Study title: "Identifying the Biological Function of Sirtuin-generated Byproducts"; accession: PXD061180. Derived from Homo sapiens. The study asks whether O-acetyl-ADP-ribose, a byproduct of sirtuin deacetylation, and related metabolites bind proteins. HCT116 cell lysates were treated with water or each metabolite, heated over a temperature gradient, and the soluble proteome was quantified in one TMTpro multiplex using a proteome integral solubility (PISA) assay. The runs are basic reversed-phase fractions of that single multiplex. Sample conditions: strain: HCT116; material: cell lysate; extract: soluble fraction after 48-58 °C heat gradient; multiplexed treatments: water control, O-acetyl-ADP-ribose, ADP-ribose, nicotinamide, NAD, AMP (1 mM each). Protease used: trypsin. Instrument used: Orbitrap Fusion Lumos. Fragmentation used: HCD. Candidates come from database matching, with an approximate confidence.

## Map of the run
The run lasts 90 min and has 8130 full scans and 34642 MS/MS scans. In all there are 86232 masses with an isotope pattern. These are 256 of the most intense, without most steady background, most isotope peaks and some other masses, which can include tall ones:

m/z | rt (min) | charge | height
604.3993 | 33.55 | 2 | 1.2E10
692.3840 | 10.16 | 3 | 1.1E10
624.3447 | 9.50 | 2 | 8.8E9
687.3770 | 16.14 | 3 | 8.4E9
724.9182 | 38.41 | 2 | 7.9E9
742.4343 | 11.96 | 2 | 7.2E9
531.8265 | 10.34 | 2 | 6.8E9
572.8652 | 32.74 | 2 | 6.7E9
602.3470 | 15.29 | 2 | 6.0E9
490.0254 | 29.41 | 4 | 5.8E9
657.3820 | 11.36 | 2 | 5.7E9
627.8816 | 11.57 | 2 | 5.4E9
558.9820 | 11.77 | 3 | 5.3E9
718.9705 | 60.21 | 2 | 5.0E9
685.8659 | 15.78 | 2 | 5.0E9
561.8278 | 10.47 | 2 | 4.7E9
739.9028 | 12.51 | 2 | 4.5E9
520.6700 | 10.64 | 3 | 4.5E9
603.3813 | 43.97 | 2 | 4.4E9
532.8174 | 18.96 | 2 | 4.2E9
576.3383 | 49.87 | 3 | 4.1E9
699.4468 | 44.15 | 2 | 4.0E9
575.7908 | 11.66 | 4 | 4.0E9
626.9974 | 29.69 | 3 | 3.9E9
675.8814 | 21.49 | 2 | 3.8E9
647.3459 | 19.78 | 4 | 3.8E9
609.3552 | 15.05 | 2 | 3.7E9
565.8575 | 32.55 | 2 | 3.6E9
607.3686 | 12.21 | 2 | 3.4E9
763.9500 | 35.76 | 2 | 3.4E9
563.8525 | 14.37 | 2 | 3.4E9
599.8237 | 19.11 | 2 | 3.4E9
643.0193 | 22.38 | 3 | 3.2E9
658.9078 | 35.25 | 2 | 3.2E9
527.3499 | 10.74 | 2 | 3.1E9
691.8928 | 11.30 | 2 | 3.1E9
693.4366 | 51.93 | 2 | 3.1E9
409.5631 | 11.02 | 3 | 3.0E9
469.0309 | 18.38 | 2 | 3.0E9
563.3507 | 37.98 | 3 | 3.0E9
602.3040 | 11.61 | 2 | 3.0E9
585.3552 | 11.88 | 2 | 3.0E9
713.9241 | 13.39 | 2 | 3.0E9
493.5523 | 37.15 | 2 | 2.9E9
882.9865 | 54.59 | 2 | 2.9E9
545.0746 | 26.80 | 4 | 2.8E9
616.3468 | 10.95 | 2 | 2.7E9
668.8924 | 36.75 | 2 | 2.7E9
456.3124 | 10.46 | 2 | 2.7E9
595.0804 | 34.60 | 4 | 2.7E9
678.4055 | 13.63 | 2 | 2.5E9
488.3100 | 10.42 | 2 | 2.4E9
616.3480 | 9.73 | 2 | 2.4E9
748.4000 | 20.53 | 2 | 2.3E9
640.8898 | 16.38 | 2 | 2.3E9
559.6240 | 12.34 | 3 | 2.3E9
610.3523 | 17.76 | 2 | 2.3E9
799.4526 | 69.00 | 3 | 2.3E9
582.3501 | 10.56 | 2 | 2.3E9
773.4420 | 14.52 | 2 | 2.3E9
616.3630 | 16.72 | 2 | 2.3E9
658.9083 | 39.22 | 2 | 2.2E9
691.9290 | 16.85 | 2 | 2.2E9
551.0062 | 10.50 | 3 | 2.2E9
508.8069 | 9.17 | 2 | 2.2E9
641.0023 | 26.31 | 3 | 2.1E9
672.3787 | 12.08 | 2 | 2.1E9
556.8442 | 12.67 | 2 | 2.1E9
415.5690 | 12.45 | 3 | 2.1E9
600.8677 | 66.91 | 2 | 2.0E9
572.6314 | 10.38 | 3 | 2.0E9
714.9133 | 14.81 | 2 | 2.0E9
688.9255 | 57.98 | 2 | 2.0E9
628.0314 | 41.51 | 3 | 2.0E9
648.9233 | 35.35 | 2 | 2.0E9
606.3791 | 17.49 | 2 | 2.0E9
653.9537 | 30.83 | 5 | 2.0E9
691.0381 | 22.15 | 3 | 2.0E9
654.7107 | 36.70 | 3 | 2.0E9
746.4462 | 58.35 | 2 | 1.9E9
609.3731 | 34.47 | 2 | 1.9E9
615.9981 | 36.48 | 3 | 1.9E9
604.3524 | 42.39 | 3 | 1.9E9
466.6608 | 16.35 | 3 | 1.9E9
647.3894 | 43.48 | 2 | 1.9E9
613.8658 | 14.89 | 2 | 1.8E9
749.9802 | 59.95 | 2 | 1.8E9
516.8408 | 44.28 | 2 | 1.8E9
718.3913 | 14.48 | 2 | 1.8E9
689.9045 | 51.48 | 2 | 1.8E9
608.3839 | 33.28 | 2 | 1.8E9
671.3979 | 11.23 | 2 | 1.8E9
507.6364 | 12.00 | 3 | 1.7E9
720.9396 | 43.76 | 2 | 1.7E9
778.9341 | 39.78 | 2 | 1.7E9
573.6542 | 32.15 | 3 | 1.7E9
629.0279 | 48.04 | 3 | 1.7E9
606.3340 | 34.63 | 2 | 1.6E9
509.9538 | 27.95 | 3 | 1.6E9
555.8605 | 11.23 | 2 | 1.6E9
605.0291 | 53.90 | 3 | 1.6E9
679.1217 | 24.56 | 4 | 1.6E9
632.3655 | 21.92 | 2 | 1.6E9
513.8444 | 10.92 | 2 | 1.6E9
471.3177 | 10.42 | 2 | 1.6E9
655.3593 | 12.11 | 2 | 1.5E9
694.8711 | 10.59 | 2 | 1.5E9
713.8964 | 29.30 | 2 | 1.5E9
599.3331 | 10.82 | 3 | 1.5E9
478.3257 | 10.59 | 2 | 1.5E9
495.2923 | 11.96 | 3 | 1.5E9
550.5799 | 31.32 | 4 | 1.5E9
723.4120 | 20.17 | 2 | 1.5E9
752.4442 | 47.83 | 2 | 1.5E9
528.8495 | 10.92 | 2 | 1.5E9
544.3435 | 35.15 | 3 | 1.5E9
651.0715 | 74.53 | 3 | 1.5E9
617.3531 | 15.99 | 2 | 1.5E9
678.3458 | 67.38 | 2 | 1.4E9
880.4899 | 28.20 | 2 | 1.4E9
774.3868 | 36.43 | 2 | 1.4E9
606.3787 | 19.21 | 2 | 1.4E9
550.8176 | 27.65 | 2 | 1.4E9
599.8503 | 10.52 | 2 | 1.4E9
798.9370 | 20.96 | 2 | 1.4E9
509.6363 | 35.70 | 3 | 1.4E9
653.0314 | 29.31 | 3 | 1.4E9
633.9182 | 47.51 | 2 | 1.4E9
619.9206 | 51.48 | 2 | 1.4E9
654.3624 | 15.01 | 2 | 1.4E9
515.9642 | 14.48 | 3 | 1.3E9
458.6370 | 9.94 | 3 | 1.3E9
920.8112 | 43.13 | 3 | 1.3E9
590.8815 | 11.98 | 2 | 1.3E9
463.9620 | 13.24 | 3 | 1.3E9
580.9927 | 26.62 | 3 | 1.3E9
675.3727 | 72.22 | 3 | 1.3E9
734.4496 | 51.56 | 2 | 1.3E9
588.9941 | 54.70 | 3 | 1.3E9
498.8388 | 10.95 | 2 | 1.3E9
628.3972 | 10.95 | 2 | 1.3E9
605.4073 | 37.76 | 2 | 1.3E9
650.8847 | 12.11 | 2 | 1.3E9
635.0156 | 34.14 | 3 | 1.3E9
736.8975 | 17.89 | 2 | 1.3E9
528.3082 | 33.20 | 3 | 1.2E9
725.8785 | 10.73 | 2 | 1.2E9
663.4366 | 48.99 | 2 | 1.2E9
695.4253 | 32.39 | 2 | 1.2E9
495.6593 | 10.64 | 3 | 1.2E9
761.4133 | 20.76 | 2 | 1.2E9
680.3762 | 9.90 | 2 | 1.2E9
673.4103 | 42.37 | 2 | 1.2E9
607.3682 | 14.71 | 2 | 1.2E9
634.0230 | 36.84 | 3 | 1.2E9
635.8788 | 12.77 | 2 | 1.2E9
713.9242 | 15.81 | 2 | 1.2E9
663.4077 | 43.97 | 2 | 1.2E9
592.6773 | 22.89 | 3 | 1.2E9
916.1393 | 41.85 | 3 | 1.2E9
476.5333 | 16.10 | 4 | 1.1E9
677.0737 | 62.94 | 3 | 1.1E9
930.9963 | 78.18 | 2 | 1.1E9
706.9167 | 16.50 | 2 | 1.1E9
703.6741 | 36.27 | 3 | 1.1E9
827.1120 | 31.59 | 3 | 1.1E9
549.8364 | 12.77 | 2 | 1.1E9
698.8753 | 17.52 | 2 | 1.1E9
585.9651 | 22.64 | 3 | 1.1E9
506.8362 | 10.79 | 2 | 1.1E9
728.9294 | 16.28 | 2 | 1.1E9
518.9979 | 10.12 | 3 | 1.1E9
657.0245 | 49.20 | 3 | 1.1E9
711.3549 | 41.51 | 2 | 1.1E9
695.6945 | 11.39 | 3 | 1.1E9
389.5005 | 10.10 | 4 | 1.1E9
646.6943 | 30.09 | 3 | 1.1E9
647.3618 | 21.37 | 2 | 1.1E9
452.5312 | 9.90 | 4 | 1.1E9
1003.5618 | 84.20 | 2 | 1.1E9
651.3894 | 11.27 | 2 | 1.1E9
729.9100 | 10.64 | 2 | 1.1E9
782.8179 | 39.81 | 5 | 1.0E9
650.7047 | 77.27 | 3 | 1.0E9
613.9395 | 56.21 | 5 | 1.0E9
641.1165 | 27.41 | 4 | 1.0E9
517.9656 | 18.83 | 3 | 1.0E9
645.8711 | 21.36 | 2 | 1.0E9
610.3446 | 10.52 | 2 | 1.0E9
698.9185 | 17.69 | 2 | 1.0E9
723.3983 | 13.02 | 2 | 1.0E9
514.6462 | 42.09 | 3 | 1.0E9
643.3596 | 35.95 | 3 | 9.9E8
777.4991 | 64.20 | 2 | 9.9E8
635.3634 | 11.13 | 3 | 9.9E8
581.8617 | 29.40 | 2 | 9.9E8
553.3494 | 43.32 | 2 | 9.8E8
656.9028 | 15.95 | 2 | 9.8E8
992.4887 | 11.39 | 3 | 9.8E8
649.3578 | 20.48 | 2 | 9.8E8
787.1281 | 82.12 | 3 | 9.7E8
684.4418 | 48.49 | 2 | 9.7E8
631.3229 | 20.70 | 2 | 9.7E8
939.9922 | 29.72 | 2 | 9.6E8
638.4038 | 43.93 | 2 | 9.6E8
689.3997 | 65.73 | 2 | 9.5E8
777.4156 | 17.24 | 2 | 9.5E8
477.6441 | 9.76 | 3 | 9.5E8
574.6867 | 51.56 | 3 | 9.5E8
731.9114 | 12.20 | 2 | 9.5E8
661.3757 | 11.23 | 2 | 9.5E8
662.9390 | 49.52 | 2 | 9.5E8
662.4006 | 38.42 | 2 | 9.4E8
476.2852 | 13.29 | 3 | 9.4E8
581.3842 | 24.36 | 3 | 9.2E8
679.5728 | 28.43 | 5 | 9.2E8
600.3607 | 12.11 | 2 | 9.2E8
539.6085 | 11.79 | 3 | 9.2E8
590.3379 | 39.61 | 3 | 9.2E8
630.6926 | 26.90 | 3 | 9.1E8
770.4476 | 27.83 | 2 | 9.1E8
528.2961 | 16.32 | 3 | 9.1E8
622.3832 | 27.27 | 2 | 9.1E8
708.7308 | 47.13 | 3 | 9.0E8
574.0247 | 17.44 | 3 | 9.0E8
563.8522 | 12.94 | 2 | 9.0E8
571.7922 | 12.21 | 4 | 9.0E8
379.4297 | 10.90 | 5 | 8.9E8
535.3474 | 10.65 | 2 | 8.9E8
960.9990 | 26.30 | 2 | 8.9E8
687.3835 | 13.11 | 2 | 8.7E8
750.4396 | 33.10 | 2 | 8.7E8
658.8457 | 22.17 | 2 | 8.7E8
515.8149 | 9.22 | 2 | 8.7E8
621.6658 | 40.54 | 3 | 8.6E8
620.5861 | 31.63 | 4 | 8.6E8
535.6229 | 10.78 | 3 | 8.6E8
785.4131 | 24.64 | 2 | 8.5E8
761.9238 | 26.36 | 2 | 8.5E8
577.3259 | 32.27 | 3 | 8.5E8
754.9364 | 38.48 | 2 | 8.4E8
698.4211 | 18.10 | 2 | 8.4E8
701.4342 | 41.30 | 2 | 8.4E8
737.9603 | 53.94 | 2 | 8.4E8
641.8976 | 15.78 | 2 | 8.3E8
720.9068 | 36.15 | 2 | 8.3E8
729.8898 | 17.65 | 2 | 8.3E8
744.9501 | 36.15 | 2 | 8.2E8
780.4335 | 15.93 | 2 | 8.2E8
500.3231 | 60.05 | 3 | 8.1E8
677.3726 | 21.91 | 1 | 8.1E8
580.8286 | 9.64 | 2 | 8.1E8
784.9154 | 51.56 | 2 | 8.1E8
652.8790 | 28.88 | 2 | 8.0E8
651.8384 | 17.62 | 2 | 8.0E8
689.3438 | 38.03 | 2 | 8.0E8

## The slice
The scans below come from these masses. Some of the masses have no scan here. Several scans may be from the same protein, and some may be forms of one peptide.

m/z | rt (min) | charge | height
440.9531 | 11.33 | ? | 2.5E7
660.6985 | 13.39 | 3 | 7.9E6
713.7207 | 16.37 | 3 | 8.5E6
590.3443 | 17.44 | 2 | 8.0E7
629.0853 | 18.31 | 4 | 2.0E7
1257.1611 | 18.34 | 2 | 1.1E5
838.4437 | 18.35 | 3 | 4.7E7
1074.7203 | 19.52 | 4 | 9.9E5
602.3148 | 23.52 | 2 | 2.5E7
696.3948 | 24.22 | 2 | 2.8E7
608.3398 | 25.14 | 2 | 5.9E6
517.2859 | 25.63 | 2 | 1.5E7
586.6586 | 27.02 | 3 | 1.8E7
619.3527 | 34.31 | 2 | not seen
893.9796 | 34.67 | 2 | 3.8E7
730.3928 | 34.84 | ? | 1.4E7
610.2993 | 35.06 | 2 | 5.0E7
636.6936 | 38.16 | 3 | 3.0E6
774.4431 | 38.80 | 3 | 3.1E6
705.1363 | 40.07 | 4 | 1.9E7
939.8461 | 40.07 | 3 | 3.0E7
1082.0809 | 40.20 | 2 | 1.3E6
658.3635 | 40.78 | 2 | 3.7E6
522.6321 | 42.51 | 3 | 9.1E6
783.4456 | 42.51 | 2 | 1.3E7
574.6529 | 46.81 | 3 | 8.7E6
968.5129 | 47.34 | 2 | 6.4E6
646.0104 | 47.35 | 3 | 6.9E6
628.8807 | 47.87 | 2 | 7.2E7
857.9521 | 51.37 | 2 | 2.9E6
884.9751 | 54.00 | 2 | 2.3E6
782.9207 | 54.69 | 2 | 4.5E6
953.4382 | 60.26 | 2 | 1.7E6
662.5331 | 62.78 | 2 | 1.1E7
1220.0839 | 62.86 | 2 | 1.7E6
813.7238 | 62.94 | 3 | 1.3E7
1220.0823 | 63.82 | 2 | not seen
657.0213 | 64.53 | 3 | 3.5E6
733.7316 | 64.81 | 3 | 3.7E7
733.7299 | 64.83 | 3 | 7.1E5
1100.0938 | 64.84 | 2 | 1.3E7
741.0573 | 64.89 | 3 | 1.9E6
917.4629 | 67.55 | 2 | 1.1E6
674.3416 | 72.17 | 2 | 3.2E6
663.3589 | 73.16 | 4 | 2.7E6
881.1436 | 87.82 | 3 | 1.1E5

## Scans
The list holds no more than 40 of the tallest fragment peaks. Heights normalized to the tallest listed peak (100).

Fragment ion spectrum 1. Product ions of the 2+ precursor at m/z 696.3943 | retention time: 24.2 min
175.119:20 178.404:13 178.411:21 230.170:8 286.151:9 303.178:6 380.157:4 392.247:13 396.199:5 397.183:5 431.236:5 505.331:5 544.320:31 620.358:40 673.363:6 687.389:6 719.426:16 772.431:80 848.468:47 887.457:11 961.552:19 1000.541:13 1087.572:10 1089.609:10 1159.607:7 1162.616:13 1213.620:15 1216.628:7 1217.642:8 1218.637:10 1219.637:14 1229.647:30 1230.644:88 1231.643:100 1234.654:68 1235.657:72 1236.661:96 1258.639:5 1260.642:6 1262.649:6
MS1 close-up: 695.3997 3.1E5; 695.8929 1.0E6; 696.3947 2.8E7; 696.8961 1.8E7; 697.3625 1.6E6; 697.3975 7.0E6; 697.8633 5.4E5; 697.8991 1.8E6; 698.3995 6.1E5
Ion assignments: 175.119 (y1), 286.151 (y2-NH3), 303.178 (y2), 392.247 (b1), 431.236 (y3), 505.331 (b2), 544.320 (y4), 620.358 (b3), 673.363 (y5), 687.389 (precursor-H2O++), 719.426 (b4), 772.431 (y6), 848.468 (b5), 887.457 (y7), 961.552 (b6), 1000.541 (y8), 1089.609 (b7)
Potential peptides:
1. (+304.21)-SIDVELQQR, 99%

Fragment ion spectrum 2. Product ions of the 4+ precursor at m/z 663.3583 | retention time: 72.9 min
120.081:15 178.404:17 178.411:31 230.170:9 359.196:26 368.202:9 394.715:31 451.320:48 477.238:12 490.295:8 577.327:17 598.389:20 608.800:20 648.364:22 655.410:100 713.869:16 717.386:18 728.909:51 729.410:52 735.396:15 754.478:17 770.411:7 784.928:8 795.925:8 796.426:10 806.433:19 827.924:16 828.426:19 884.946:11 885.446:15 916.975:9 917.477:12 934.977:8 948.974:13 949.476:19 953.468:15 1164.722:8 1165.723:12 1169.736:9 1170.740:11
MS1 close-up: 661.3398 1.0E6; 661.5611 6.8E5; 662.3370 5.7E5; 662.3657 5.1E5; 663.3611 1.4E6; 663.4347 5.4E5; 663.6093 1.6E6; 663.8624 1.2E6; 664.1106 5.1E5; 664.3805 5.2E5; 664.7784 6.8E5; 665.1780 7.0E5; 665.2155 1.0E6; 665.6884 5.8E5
Ion assignments: 120.081 (Imm-F), 451.320 (y1), 490.295 (b3), 577.327 (b4), 598.389 (y2), 648.364 (b5), 655.410 (y3), 717.386 (b6-H2O), 728.909 (y10++), 729.410 (y10++ isotope), 735.396 (b6), 754.478 (y4), 806.433 (b7), 953.468 (b8)
Potential peptides:
1. (+304.21)-AGGSASAM(+15.99)LQPLLDNQVGFK(+304.21) plus a sodium ion in place of a proton (+21.982 Da), site not determined, 90%

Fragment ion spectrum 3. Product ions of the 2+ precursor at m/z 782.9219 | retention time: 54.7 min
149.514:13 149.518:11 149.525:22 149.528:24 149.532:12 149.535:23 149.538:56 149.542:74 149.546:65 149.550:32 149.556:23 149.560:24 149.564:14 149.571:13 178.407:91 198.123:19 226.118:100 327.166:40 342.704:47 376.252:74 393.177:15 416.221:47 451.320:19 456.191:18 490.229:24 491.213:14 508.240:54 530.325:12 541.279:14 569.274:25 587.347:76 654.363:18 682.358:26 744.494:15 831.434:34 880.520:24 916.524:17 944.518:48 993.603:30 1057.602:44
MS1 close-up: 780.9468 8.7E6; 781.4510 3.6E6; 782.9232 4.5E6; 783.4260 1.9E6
Ion assignments: 327.166 (PQT internal), 376.252 (b1), 393.177 (y3-H2O), 456.191 (PGGPM(+15.99) internal), 490.229 (y4-H2O), 491.213 (y4-NH3), 508.240 (y4), 530.325 (b3), 569.274 (PGGPM(+15.99)L internal), 587.347 (b4), 831.434 (b6), 880.520 (b7-CH4SO), 916.524 (a7), 944.518 (b7), 993.603 (b8-CH4SO), 1057.602 (b8)
Potential peptides:
1. (+304.21)-APGGPM(+15.99)LLPQTY, 98%

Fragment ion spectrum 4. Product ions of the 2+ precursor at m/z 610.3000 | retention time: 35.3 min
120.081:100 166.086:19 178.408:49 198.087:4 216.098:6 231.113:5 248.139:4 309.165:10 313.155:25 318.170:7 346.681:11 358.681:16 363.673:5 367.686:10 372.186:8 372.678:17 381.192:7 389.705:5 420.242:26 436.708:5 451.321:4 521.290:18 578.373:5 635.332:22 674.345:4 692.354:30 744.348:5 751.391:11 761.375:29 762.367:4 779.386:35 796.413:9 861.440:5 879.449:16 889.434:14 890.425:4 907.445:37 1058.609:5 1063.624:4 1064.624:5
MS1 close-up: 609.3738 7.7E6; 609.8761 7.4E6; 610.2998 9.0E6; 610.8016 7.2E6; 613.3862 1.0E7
Ion assignments: 120.081 (Imm-F), 166.086 (y1), 198.087 (TN-H2O internal), 216.098 (TN internal), 313.155 (y2), 420.242 (b1), 521.290 (b2), 635.332 (b3), 674.345 (b4-H2O), 692.354 (b4), 751.391 (a5), 761.375 (b5-H2O), 779.386 (b5), 879.449 (a6), 889.434 (b6-H2O), 890.425 (b6-NH3), 907.445 (b6)
Potential peptides:
1. (+304.21)-DTNGSQFF, 99%

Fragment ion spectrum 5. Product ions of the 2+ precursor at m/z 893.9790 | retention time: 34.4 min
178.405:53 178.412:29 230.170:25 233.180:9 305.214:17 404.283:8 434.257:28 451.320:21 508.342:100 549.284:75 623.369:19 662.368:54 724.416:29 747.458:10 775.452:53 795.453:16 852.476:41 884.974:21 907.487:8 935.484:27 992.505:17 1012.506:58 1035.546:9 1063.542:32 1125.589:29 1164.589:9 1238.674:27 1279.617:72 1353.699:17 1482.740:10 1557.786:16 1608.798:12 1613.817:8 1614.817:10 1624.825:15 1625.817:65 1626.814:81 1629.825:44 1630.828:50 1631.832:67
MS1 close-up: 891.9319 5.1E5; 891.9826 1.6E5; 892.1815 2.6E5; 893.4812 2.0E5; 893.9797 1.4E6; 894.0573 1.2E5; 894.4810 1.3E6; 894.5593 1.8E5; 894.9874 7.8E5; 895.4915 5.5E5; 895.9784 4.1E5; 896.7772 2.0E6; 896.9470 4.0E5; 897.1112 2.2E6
Ion assignments: 305.214 (whole tag), 434.257 (b1), 451.320 (y1), 508.342 (y2), 549.284 (b2), 623.369 (y3), 662.368 (b3), 724.416 (y4), 747.458 (a4), 775.452 (b4), 795.453 (y5), 852.476 (y6), 884.974 (precursor-H2O++), 907.487 (a5), 935.484 (b5), 992.505 (b6), 1012.506 (y7), 1035.546 (a7), 1063.542 (b7), 1125.589 (y8), 1164.589 (b8), 1238.674 (y9), 1279.617 (b9), 1353.699 (y10)
Potential peptides:
1. (+304.21)-EDLLC(+57.02)GATDGK(+304.21), 99%

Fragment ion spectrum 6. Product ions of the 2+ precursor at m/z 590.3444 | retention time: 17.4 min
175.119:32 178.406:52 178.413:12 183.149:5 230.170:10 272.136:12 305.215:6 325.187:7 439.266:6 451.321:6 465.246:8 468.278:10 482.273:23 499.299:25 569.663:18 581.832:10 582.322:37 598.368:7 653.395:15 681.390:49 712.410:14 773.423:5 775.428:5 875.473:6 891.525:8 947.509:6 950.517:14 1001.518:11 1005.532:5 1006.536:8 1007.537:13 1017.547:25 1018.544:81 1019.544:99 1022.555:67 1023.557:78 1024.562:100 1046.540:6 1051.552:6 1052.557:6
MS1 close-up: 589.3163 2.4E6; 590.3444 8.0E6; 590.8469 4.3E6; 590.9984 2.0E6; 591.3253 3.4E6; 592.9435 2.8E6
Ion assignments: 175.119 (y1), 272.136 (y2-NH3), 305.215 (whole tag), 325.187 (PLN internal), 468.278 (b1), 482.273 (y4-NH3), 499.299 (y4), 581.832 (precursor-NH3++), 582.322 (b2), 598.368 (y5), 653.395 (a3), 681.390 (b3), 712.410 (y6), 891.525 (b5)
Potential peptides:
1. (+304.21)-YNVPLNR, 99%

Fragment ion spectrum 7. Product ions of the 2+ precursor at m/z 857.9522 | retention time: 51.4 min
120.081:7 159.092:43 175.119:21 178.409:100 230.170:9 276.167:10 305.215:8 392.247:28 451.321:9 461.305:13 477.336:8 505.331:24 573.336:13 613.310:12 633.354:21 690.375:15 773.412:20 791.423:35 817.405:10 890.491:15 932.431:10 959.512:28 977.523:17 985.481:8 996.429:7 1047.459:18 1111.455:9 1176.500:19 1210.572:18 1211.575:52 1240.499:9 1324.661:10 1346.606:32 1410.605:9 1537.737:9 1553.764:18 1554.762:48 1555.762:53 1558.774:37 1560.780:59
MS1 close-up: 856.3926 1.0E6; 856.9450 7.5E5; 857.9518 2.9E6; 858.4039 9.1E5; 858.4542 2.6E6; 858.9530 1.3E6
Ion assignments: 120.081 (Imm-F), 175.119 (y1), 305.215 (whole tag), 392.247 (b1), 477.336 (a2), 505.331 (b2), 613.310 (y4), 1210.572 (y9)
Potential peptides:
1. (+304.21)-SIPEELEFQYR, 65%
2. something else, 35%

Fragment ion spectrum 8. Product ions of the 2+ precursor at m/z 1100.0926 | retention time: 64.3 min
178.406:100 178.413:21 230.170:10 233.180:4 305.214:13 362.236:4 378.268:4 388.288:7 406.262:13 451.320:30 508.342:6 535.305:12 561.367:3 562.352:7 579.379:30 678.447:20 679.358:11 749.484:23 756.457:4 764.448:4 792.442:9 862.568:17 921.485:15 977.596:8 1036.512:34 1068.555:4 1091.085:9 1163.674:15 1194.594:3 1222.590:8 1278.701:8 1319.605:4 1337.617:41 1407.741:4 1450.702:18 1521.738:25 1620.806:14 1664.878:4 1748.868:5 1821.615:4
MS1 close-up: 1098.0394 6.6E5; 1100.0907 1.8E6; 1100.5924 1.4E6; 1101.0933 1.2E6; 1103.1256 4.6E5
Ion assignments: 305.214 (whole tag), 378.268 (a1), 406.262 (b1), 451.320 (y1), 535.305 (b2), 561.367 (y2-H2O), 562.352 (y2-NH3), 579.379 (y2), 678.447 (y3), 679.358 (b4), 749.484 (y4), 764.448 (a5), 792.442 (b5), 862.568 (y5), 921.485 (b6), 977.596 (y6), 1036.512 (b7), 1091.085 (precursor-H2O++), 1163.674 (y7), 1194.594 (a8), 1222.590 (b8), 1278.701 (y8), 1319.605 (b9-H2O), 1337.617 (b9), 1407.741 (y9), 1450.702 (b10), 1521.738 (b11), 1620.806 (b12), 1664.878 (y12), 1748.868 (b13)
Potential peptides:
1. (+304.21)-TEGSLEDWDIAVQK(+304.21), 99%

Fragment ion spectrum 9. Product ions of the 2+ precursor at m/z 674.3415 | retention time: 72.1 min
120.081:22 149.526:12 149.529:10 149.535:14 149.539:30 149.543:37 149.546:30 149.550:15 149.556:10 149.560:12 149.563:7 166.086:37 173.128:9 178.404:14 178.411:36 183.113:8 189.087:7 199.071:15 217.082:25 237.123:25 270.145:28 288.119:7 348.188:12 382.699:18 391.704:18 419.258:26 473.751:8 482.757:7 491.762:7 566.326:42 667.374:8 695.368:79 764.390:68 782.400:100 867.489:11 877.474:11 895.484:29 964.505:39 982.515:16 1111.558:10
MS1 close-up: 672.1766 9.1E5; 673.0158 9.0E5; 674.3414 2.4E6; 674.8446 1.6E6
Ion assignments: 120.081 (Imm-F), 166.086 (y1), 189.087 (ES-CO internal), 199.071 (ES-H2O internal), 217.082 (ES internal), 237.123 (y2), 288.119 (SEA internal), 419.258 (b1), 566.326 (b2), 667.374 (a3), 695.368 (b3), 764.390 (b4-H2O), 782.400 (b4), 867.489 (a5), 877.474 (b5-H2O), 895.484 (b5), 964.505 (b6-H2O), 982.515 (b6), 1111.558 (b7)
Potential peptides:
1. (+304.21)-NFESLSEAF, 99%

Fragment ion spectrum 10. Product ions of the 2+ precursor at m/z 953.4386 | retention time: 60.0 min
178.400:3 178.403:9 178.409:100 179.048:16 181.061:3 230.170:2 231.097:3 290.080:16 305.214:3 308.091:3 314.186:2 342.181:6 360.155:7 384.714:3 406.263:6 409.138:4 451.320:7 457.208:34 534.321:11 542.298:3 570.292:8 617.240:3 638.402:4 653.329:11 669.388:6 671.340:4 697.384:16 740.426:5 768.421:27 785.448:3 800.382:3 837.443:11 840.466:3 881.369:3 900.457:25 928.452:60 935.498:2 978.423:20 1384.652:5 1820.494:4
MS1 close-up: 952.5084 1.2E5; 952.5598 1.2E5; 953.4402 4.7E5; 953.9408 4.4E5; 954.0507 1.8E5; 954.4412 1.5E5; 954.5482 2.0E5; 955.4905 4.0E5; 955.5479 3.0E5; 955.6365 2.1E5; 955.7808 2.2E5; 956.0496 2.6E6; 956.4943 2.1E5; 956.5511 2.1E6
Ion assignments: 179.048 (y1), 231.097 (TE internal), 290.080 (y2-H2O), 305.214 (whole tag), 308.091 (y2), 342.181 (PPF internal), 360.155 (PFD internal), 406.263 (b1), 409.138 (y3), 457.208 (PPFD internal), 534.321 (b2), 570.292 (PPFDL internal), 669.388 (a3), 671.340 (PPFDLT internal), 697.384 (b3), 740.426 (a4), 768.421 (b4), 881.369 (y7), 900.457 (a5), 928.452 (b5), 978.423 (y8), 1384.652 (b9)
Potential peptides:
1. (+304.21)-TQYAC(+57.02)PPFDLTEC(+57.02), 99%

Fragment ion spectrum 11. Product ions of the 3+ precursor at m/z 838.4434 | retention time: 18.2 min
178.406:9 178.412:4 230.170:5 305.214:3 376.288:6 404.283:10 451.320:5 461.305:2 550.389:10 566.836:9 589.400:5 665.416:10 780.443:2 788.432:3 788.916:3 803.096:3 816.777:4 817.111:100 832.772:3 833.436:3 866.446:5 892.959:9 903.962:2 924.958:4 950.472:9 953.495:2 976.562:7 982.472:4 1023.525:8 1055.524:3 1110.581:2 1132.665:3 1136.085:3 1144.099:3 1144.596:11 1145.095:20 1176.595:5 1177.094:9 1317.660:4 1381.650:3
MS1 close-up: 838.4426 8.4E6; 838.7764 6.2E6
Ion assignments: 305.214 (whole tag), 376.288 (a1), 404.283 (b1), 451.320 (y1), 461.305 (b2), 550.389 (y2), 566.836 (y7++), 665.416 (y3), 780.443 (y4), 788.916 (y11++), 817.111 (precursor-CH4SO+++), 832.772 (precursor-NH3+++), 903.962 (y13++), 924.958 (b14++), 953.495 (y14++), 976.562 (y6), 982.472 (b15++), 1023.525 (y16-CH4SO++), 1055.524 (y16++), 1132.665 (y7), 1317.660 (b10-CH4SO), 1381.650 (b10)
Potential peptides:
1. (+304.21)-VGM(+15.99)VETNSQDRPVDDVK(+304.21), 99%

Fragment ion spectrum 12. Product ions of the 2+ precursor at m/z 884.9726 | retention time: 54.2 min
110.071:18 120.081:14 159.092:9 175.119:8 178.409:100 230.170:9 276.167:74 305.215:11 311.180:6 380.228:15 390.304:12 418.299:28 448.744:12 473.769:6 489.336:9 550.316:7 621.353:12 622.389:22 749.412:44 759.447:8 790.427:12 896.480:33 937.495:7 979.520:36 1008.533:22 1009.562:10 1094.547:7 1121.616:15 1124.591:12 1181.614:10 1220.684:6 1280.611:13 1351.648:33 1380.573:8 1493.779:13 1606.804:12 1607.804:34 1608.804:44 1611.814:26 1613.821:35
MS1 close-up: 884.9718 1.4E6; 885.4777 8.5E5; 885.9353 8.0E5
Ion assignments: 120.081 (Imm-F), 175.119 (y1), 276.167 (y2), 305.215 (whole tag), 390.304 (a1), 418.299 (b1), 489.336 (b2), 790.427 (b5), 937.495 (b6), 979.520 (y9), 1008.533 (b7), 1094.547 (y10), 1121.616 (b8), 1220.684 (b9), 1280.611 (y12), 1351.648 (y13), 1493.779 (b12)
Potential peptides:
1. (+304.21)-IAGEDFAIVASDTR, 99%

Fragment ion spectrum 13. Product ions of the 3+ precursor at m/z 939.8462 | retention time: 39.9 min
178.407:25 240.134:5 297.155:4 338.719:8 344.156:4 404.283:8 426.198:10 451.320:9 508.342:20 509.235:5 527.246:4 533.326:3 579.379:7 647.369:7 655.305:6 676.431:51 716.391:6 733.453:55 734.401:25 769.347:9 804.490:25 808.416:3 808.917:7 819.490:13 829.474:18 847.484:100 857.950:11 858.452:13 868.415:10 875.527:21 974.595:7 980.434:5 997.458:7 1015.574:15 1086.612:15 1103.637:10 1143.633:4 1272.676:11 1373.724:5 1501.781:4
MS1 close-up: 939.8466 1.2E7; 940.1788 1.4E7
Ion assignments: 240.134 (PAA internal), 297.155 (PAAG internal), 338.719 (y4++), 344.156 (TQN internal), 404.283 (b1), 426.198 (PAAGE internal), 451.320 (y1), 508.342 (y2), 527.246 (PAAGET internal), 533.326 (b2), 579.379 (y3), 647.369 (b3), 676.431 (y4), 716.391 (b4-H2O), 733.453 (y5), 734.401 (b4), 804.490 (y6), 819.490 (a5), 829.474 (b5-H2O), 847.484 (b5), 857.950 (y15-NH3++), 858.452 (y15-NH3++ isotope), 875.527 (y7), 974.595 (y8), 1015.574 (b7), 1086.612 (b8), 1103.637 (y9), 1143.633 (b9), 1272.676 (b10), 1373.724 (b11), 1501.781 (b12)
Potential peptides:
1. (+304.21)-VENSIPAAGETQNVEVAAGPAGK(+304.21), 99%

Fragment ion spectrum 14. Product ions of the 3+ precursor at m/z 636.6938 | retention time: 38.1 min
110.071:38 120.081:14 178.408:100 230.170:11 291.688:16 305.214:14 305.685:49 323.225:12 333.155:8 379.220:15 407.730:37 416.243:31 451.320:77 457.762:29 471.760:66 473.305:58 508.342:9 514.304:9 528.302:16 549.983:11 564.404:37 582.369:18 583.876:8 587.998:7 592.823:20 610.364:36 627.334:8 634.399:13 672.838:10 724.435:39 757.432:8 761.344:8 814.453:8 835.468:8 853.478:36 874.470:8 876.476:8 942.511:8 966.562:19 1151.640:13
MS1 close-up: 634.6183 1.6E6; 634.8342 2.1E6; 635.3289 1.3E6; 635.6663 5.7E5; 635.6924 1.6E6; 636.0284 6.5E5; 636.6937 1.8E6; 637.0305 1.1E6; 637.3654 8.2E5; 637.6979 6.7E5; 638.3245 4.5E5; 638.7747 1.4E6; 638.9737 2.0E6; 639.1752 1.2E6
Ion assignments: 110.071 (Imm-H), 120.081 (Imm-F), 305.214 (whole tag), 305.685 (b3++), 333.155 (FGQ internal), 379.220 (b4++), 407.730 (b5++), 451.320 (y1), 471.760 (b6++), 473.305 (b2), 528.302 (b7++), 564.404 (y2), 582.369 (a3), 592.823 (b8++), 610.364 (b3), 672.838 (b9++), 724.435 (y3), 757.432 (b4), 814.453 (b5), 835.468 (y4-H2O), 853.478 (y4), 942.511 (b6), 966.562 (y5), 1151.640 (y7)
Potential peptides:
1. (+304.21)-PAHFGQLEC(+57.02)LK(+304.21), 99%

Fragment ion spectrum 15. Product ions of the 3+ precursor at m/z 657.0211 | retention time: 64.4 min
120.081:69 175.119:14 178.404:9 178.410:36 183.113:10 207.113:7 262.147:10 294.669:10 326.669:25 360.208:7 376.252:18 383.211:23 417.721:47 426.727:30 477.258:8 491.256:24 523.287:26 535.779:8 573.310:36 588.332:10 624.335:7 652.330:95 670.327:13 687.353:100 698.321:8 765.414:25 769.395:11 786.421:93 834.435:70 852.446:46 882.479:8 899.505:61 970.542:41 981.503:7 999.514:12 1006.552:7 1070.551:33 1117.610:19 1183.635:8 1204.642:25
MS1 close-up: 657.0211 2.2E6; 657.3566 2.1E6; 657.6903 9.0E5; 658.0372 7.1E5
Ion assignments: 120.081 (Imm-F), 175.119 (y1), 376.252 (b1), 477.258 (y9-NH3++), 523.287 (b2), 573.310 (y5), 588.332 (b3-CH4SO), 624.335 (a3), 652.330 (b3), 670.327 (y6-NH3), 687.353 (y6), 765.414 (b4), 769.395 (y7-NH3), 786.421 (y7), 834.435 (b5-H2O), 852.446 (b5), 882.479 (y8-NH3), 899.505 (y8), 970.542 (y9), 981.503 (b6-H2O), 999.514 (b6), 1006.552 (b7-CH4SO), 1070.551 (b7), 1117.610 (y10), 1183.635 (b8), 1204.642 (y11)
Potential peptides:
1. (+304.21)-AM(+15.99)ELSFALVNGNNIR, 99%

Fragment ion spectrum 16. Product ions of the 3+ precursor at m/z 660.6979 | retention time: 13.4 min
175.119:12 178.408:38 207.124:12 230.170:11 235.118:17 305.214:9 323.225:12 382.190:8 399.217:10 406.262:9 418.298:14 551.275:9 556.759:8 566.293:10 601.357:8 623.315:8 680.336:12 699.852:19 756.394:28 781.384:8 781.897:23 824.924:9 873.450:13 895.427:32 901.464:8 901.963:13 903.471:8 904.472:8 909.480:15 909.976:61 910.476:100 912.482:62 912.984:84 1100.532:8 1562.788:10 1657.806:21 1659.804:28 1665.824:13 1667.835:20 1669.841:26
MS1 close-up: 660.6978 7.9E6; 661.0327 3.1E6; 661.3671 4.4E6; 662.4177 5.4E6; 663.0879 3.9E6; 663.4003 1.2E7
Ion assignments: none made
Potential peptides: none found

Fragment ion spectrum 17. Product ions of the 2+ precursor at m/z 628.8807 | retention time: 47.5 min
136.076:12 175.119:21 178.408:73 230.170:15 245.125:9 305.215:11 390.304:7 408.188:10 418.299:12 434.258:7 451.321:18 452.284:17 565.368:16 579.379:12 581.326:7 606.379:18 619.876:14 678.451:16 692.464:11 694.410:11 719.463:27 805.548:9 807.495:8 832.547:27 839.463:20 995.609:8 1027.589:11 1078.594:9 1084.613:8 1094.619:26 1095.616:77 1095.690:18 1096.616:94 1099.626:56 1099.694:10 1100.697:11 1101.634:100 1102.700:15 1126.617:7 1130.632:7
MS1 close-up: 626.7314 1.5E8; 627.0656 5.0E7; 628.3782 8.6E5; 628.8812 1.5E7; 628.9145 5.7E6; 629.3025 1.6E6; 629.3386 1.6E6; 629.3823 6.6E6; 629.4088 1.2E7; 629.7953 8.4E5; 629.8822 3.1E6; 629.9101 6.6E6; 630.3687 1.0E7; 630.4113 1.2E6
Ion assignments: 136.076 (Imm-Y), 175.119 (y1), 245.125 (y2-NH3), 305.215 (whole tag), 390.304 (a1), 408.188 (y3-NH3), 418.299 (b1), 606.379 (b3), 619.876 (precursor-H2O++), 719.463 (b4), 832.547 (b5), 839.463 (y7), 995.609 (b6)
Potential peptides:
1. (+304.21)-LSTILYSR, 99%

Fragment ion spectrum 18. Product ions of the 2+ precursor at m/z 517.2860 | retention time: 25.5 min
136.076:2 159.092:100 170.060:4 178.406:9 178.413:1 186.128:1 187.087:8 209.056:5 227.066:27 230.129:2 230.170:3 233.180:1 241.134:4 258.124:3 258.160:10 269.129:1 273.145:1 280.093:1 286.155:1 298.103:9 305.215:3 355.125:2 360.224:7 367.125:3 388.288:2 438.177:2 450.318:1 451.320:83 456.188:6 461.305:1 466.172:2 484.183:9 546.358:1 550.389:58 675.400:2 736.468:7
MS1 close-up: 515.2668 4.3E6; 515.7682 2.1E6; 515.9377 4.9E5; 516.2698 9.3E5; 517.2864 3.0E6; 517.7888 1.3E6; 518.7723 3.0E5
Ion assignments: none made
Potential peptides: no reliable match

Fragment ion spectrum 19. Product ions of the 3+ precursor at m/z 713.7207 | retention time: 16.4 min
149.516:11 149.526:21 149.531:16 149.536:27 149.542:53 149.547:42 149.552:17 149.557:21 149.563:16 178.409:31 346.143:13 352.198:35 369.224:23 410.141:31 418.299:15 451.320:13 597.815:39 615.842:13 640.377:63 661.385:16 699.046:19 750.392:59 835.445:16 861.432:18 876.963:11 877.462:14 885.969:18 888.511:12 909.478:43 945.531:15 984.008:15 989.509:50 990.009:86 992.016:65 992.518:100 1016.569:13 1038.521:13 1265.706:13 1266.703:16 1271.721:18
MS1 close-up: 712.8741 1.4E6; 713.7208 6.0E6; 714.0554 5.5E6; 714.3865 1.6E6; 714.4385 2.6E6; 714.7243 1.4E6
Ion assignments: 352.198 (y3-NH3), 369.224 (y3), 418.299 (b1), 597.815 (y11++), 615.842 (b8++), 640.377 (y6), 750.392 (b11++), 835.445 (b13++), 861.432 (y16++), 876.963 (b14-H2O++), 877.462 (b14-NH3++), 885.969 (b14++), 909.478 (y9), 945.531 (b6), 1038.521 (y10)
Potential peptides:
1. (+304.21)-IGQQVDREPGDVATPPR, 90%

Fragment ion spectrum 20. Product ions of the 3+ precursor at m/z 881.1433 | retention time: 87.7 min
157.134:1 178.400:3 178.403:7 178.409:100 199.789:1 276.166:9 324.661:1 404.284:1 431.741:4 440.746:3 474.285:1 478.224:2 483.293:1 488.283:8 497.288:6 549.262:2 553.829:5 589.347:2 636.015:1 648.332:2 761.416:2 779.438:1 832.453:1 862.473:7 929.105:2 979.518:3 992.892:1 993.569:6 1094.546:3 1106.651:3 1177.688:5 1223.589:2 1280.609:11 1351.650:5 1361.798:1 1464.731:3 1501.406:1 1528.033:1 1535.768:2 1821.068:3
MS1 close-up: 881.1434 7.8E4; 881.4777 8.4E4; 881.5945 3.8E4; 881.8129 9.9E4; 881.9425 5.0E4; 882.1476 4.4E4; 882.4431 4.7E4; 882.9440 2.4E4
Relative to scan 12, this peptide measures about 872.48 Da heavier. The peaks in common include that scan's y2, y9, y10, y12 and y13. Shifted by that mass: scan 12's b2 to 1361.798 (b11 here).
Ion assignments: 276.166 (y2), 404.284 (b1), 478.224 (y4), 549.262 (y5), 648.332 (y6), 761.416 (y7), 779.438 (b5), 832.453 (y8), 862.473 (b6-H2O), 979.518 (y9), 993.569 (b7), 1094.546 (y10), 1106.651 (b8), 1177.688 (b9), 1223.589 (y11), 1280.609 (y12), 1351.650 (y13), 1361.798 (b11), 1464.731 (y14), 1535.768 (y15)
Potential peptides:
1. (+304.21)-VFNGGTILAIAGEDFAIVASDTR, 99%

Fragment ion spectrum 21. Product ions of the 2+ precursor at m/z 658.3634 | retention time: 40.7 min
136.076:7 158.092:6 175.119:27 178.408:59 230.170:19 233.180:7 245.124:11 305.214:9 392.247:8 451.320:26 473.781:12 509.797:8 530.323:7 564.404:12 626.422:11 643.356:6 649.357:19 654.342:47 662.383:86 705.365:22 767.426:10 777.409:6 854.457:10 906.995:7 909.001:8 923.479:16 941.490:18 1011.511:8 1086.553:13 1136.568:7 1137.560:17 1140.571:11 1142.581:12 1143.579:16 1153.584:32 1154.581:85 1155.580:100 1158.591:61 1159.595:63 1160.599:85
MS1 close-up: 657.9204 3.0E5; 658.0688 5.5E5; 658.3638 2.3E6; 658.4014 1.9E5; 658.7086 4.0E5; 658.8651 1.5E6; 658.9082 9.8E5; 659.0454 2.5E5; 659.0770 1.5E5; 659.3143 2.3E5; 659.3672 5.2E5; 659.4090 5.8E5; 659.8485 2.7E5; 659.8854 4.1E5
Ion assignments: 158.092 (y1-NH3), 175.119 (y1), 245.124 (y2-NH3), 305.214 (whole tag), 392.247 (b1), 649.357 (precursor-H2O++), 654.342 (b3), 662.383 (y6), 767.426 (b4), 777.409 (y7), 854.457 (b5), 923.479 (b6-H2O), 941.490 (b6)
Potential peptides:
1. (+304.21)-SFDLSSLSR, 99%

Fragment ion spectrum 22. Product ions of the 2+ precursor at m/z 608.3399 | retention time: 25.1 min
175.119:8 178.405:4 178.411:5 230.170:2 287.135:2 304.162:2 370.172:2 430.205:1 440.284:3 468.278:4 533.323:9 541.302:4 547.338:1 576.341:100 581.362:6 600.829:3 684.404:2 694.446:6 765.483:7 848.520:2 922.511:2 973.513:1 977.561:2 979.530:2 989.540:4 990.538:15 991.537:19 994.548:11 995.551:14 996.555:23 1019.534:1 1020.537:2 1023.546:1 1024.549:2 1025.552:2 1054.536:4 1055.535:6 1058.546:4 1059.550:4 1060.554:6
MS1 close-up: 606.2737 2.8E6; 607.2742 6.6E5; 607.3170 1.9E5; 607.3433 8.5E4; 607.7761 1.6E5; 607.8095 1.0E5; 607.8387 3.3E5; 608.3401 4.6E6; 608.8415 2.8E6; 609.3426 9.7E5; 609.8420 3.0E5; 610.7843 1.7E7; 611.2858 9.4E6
Ion assignments: 175.119 (y1), 287.135 (y2-NH3), 304.162 (y2), 440.284 (a1), 468.278 (b1), 576.341 (precursor-CH4SO++), 581.362 (b2), 684.404 (y6-CH4SO), 694.446 (b3), 765.483 (b4), 848.520 (b5-CH4SO), 977.561 (b6-CH4SO), 1023.546 (b6-H2O), 1024.549 (b6-H2O isotope), 1025.552 (b6-H2O 2nd isotope)
Potential peptides:
1. (+304.21)-YLLAM(+15.99)ER, 90%

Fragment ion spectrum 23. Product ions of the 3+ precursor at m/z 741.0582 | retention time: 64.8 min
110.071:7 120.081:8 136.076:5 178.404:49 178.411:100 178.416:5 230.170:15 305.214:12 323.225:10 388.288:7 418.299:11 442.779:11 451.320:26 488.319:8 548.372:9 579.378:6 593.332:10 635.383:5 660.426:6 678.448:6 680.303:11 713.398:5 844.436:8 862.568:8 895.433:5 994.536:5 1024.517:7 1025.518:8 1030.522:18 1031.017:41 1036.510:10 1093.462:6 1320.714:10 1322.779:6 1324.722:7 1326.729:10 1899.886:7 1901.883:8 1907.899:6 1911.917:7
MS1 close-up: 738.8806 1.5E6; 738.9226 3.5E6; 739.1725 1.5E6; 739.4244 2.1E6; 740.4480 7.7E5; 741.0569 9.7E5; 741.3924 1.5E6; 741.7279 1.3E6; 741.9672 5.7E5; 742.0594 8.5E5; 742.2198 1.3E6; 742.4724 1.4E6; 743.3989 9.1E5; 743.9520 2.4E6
Ion assignments: 305.214 (whole tag), 451.320 (y1), 579.378 (y2), 593.332 (y7++), 678.448 (y3), 862.568 (y5), 1036.510 (b7)
Potential peptides:
1. (+304.21)-TEGSLEDWDIAVQK(+304.21) with a sodium ion in place of a proton (+21.982 Da) (unlocalised), 40%
2. something else, 60%

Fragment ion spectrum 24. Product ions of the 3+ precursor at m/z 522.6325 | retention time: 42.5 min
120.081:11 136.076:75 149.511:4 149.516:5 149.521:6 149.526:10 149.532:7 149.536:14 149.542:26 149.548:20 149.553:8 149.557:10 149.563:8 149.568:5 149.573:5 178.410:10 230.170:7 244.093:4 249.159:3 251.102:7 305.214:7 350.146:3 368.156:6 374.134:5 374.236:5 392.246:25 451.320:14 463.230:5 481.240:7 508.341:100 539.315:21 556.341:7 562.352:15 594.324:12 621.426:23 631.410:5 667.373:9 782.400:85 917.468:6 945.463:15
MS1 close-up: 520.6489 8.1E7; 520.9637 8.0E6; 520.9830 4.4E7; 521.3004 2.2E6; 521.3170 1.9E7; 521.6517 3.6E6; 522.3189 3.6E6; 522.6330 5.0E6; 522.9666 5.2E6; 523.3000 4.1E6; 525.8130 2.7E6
Ion assignments: 120.081 (Imm-F), 136.076 (Imm-Y), 244.093 (QD internal), 305.214 (whole tag), 392.246 (b1), 451.320 (y1), 508.341 (y2), 539.315 (b2), 621.426 (y3), 667.373 (b3), 782.400 (b4), 917.468 (a5), 945.463 (b5)
Potential peptides:
1. (+304.21)-SFQDYLGK(+304.21), 99%

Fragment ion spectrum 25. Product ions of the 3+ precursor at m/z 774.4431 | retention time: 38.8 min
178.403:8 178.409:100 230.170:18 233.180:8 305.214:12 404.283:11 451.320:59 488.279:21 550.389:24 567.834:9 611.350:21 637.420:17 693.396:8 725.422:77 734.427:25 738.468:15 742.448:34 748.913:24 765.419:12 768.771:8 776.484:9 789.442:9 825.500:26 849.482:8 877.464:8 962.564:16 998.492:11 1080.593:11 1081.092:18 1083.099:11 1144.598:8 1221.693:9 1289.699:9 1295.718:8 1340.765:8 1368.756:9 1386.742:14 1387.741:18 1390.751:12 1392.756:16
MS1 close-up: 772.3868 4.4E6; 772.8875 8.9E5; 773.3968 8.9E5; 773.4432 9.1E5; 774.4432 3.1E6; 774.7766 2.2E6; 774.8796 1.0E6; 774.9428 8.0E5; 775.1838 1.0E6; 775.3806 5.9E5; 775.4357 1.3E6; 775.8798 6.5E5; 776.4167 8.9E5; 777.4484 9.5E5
Ion assignments: 305.214 (whole tag), 451.320 (y1), 488.279 (b6-NH3++), 550.389 (y2), 567.834 (b8++), 611.350 (b9++), 637.420 (y3), 738.468 (y4), 748.913 (b11++), 768.771 (precursor-NH3+++), 825.500 (y5), 877.464 (b14-H2O++), 1221.693 (b9), 1340.765 (a10), 1368.756 (b10)
Potential peptides:
1. (+304.21)-SRPFTVAASFQSTSVK(+304.21), 99%

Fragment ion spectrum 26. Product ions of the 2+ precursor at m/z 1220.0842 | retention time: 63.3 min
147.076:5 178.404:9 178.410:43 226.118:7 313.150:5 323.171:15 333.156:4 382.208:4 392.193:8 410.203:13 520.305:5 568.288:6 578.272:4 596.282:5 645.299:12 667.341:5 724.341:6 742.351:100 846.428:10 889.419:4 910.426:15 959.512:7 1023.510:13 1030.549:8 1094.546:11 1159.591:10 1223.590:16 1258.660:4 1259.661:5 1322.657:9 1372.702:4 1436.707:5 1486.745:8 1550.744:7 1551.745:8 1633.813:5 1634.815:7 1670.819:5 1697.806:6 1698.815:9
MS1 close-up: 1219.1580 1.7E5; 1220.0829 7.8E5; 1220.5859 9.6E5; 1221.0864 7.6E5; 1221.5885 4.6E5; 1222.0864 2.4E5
Ion assignments: 147.076 (y1), 226.118 (PQ internal), 313.150 (PQS internal), 323.171 (PPQ internal), 333.156 (y2), 410.203 (PPQS internal), 520.305 (b3), 596.282 (PPQSW internal), 645.299 (y5), 667.341 (b4), 724.341 (y6-H2O), 742.351 (y6), 846.428 (b6-CH4SO), 889.419 (y7), 910.426 (b6), 959.512 (b7-CH4SO), 1023.510 (b7), 1030.549 (b8-CH4SO), 1094.546 (b8), 1159.591 (b9-CH4SO), 1223.590 (b9), 1258.660 (b10-CH4SO), 1259.661 (b10-CH4SO isotope), 1322.657 (b10), 1372.702 (b11-CH4SO), 1436.707 (b11), 1486.745 (b12-CH4SO), 1550.744 (b12), 1551.745 (b12 isotope), 1633.813 (b13-CH4SO), 1634.815 (b13-CH4SO isotope), 1697.806 (b13), 1698.815 (b13 isotope)
Potential peptides:
1. (+304.21)-GSAM(+15.99)QDLAEVNNFPPQSWQ, 99%

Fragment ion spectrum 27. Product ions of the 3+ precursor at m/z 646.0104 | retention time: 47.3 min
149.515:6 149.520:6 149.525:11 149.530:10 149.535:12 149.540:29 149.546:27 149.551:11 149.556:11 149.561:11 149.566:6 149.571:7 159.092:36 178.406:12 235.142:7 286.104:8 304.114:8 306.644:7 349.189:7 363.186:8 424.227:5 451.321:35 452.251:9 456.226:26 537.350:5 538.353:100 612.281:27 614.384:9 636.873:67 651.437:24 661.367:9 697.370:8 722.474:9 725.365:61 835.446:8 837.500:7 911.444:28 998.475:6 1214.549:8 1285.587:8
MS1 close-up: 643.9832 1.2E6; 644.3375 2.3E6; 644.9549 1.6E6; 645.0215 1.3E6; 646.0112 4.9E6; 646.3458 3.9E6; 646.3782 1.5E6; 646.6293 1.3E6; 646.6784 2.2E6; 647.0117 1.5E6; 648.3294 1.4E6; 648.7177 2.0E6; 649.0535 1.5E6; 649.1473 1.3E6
Ion assignments: 159.092 (Imm-W), 286.104 (STD-H2O internal), 304.114 (STD internal), 451.321 (y1), 452.251 (b1), 538.353 (y2), 612.281 (b2), 651.437 (y3), 661.367 (b3-CH4SO), 697.370 (a3), 722.474 (y4), 725.365 (b3), 837.500 (y5), 911.444 (b4), 998.475 (b5), 1214.549 (b7), 1285.587 (b8)
Potential peptides:
1. (+304.21)-M(+15.99)C(+57.02)LWSTDAISK(+304.21), 99%

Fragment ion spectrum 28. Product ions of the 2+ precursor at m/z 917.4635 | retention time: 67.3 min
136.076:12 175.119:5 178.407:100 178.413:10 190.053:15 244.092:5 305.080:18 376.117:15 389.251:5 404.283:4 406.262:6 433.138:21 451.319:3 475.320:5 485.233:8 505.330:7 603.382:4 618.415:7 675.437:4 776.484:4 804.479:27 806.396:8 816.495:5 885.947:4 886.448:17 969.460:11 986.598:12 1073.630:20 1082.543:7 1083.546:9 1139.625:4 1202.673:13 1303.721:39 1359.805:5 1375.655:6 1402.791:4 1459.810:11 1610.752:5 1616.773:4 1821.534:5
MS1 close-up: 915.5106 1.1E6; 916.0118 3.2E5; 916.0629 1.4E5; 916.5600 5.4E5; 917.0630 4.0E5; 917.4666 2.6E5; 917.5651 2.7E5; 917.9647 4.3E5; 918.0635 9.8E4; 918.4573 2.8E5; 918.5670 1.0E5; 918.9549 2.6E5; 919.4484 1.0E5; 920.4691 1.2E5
Ion assignments: 136.076 (Imm-Y), 406.262 (b1), 806.396 (b5), 969.460 (b6), 1082.543 (b7), 1083.546 (b7 isotope)
Potential peptides:
1. (+304.21)-TNGDNYLYEIQLS, 80%
2. something else, 20%

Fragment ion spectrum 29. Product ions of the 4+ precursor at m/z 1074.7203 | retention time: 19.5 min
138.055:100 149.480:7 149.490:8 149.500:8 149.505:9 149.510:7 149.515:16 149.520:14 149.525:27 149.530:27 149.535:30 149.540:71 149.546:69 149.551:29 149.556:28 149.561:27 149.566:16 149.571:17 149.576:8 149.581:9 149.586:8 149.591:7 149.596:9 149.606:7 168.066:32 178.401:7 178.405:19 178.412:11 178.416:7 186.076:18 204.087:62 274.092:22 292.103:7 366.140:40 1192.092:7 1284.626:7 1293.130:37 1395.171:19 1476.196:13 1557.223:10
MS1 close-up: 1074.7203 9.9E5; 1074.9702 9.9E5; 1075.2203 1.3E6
Ion assignments: none made
Potential peptides: no confident match

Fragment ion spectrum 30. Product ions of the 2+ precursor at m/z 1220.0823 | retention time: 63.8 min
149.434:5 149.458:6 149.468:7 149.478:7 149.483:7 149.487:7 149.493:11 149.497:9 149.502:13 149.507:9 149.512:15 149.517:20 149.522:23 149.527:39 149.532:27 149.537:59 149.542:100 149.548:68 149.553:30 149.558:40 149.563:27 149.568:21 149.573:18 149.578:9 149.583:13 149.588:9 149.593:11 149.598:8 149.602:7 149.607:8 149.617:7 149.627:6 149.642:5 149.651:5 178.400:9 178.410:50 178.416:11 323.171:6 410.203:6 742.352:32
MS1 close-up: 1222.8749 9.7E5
Ion assignments: 742.352 (y6)
Potential peptides:
1. (+304.21)-GSAM(+15.99)QDLAEVNNFPPQSWQ, 60%
2. something else, 40%

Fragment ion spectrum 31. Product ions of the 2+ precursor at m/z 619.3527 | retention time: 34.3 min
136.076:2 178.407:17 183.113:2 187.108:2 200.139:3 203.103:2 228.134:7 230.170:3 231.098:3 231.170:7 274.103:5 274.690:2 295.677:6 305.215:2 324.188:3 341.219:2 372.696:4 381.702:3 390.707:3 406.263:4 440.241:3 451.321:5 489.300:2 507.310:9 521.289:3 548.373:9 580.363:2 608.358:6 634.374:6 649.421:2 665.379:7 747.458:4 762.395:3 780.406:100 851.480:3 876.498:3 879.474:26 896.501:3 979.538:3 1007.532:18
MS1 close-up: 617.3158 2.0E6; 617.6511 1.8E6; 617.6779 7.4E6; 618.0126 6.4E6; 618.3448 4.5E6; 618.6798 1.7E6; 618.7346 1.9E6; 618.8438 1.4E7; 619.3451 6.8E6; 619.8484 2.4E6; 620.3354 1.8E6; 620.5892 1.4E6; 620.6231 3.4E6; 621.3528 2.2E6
Ion assignments: 200.139 (VQ-CO internal), 203.103 (TT internal), 228.134 (VQ internal), 231.170 (y2), 274.103 (TGD internal), 305.215 (whole tag), 341.219 (y3-H2O), 406.263 (b1), 489.300 (b2-H2O), 507.310 (b2), 580.363 (a3), 608.358 (b3), 665.379 (b4), 762.395 (b5-H2O), 780.406 (b5), 851.480 (a6), 879.474 (b6), 979.538 (a7), 1007.532 (b7)
Potential peptides:
1. (+304.21)-TTTGDVQVL, 99%

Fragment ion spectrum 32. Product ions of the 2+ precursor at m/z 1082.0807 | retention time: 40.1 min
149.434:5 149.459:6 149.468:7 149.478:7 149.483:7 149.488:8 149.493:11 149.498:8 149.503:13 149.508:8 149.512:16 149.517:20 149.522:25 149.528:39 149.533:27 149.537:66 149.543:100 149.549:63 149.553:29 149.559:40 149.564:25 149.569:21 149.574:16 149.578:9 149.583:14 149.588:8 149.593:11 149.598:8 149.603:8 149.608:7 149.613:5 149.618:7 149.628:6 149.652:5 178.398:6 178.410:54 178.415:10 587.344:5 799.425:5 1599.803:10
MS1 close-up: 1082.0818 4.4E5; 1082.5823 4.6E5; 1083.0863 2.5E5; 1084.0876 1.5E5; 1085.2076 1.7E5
Ion assignments: none made
Potential peptides: none found

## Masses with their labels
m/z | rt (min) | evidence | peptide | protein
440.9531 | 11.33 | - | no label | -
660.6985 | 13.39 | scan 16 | no label | -
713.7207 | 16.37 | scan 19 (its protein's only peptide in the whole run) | (+304.21)-IGQQVDREPGDVATPPR | ORC6 (rests on one peptide)
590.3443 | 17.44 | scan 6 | (+304.21)-YNVPLNR | LIMA1
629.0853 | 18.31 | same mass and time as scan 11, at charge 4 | (+304.21)-VGM(+15.99)VETNSQDRPVDDVK(+304.21) | PPIL1
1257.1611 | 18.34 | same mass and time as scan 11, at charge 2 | (+304.21)-VGM(+15.99)VETNSQDRPVDDVK(+304.21) | PPIL1
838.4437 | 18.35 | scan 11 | (+304.21)-VGM(+15.99)VETNSQDRPVDDVK(+304.21) | PPIL1
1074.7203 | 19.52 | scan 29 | no label | -
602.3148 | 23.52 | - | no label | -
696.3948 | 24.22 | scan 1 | (+304.21)-SIDVELQQR | AP1G1
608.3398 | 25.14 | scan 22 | (+304.21)-YLLAM(+15.99)ER | SART3
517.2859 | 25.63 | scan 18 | no label | -
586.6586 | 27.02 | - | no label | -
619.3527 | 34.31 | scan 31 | (+304.21)-TTTGDVQVL | IGF2R
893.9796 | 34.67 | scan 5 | (+304.21)-EDLLC(+57.02)GATDGK(+304.21) | IGF2R
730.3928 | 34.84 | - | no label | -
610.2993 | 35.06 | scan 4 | (+304.21)-DTNGSQFF | PPIL1 (or a close relative)
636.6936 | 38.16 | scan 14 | (+304.21)-PAHFGQLEC(+57.02)LK(+304.21) | AP1G1
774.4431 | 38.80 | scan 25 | (+304.21)-SRPFTVAASFQSTSVK(+304.21) | LIMA1
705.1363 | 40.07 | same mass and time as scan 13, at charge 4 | (+304.21)-VENSIPAAGETQNVEVAAGPAGK(+304.21) | SART3
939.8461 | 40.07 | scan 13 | (+304.21)-VENSIPAAGETQNVEVAAGPAGK(+304.21) | SART3
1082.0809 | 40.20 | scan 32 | no label | -
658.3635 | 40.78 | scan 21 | (+304.21)-SFDLSSLSR | IGF2R
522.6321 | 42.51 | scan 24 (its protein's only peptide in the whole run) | (+304.21)-SFQDYLGK(+304.21) | GNL1 (rests on one peptide)
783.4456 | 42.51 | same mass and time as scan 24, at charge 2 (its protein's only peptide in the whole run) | (+304.21)-SFQDYLGK(+304.21) | GNL1 (rests on one peptide)
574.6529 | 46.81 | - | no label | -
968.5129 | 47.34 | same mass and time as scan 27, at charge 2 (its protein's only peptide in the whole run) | (+304.21)-M(+15.99)C(+57.02)LWSTDAISK(+304.21) | CDC37L1 (rests on one peptide)
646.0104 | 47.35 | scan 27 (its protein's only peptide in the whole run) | (+304.21)-M(+15.99)C(+57.02)LWSTDAISK(+304.21) | CDC37L1 (rests on one peptide)
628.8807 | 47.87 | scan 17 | (+304.21)-LSTILYSR | PSMB1
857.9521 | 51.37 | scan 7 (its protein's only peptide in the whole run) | (+304.21)-SIPEELEFQYR (uncertain) | ZER1, if the peptide is right (rests on one peptide)
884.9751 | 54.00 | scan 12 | (+304.21)-IAGEDFAIVASDTR | PSMB1
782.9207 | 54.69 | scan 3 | (+304.21)-APGGPM(+15.99)LLPQTY | SART3
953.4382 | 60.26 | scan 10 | (+304.21)-TQYAC(+57.02)PPFDLTEC(+57.02) | IGF2R
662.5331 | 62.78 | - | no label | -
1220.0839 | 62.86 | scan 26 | (+304.21)-GSAM(+15.99)QDLAEVNNFPPQSWQ | AP1G1
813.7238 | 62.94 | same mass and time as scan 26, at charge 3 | (+304.21)-GSAM(+15.99)QDLAEVNNFPPQSWQ | AP1G1
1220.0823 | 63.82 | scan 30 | (+304.21)-GSAM(+15.99)QDLAEVNNFPPQSWQ (uncertain) | AP1G1, if the peptide is right
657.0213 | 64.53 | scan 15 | (+304.21)-AM(+15.99)ELSFALVNGNNIR | AP1G1
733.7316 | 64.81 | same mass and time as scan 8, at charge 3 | (+304.21)-TEGSLEDWDIAVQK(+304.21) | SART3
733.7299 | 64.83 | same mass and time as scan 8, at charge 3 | (+304.21)-TEGSLEDWDIAVQK(+304.21) | SART3
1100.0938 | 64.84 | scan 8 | (+304.21)-TEGSLEDWDIAVQK(+304.21) | SART3
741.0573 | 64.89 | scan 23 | (+304.21)-TEGSLEDWDIAVQK(+304.21) + a sodium ion in place of a proton (+21.982 Da) (site open) (only a guess) | SART3, if the peptide is right
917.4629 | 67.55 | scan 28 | (+304.21)-TNGDNYLYEIQLS (uncertain) | IGF2R, if the peptide is right
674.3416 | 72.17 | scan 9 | (+304.21)-NFESLSEAF | RPN2
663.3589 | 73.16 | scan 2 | (+304.21)-AGGSASAM(+15.99)LQPLLDNQVGFK(+304.21) with a sodium ion in place of a proton (+21.982 Da) (unlocalised) | PSMB1
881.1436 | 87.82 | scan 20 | (+304.21)-VFNGGTILAIAGEDFAIVASDTR | PSMB1

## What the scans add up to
- Scans 1, 14, 15 and 26: 4 peptides of AP-1 complex subunit gamma-1 (AP1G1, O43747). These scans cover residues 62-72, 365-379, 554-562 and 804-822 of its 822 residues. Scan 30 may belong here too.
- Scans 2, 12, 17 and 20: 4 peptides of Proteasome subunit beta type-1 (PSMB1, P20618). These scans cover residues 34-56, 120-127 and 165-184 of its 241 residues.
- Scans 3, 8, 13 and 22: 4 peptides of Spliceosome associated factor 3, U4/U6 recycling protein (SART3, Q15020). These scans cover residues 385-391, 555-568, 647-669 and 892-903 of its 963 residues. Scan 23 may belong here too.
- Scans 4 and 11: 2 peptides of Peptidyl-prolyl cis-trans isomerase-like 1 (PPIL1, Q9Y3C6). These scans cover residues 106-113 and 142-158 of its 166 residues. 1 of the peptides could also come from a close relative.
- Scans 5, 10, 21 and 31: 4 peptides of Cation-independent mannose-6-phosphate receptor (IGF2R, P11717). These scans cover residues 471-481, 1357-1369, 1378-1386 and 2049-2057 of its 2491 residues. Scan 28 may belong here too.
- Scans 6 and 25: 2 peptides of LIM domain and actin-binding protein 1 (LIMA1, Q9UHB6). These scans cover residues 190-196 and 588-603 of its 759 residues.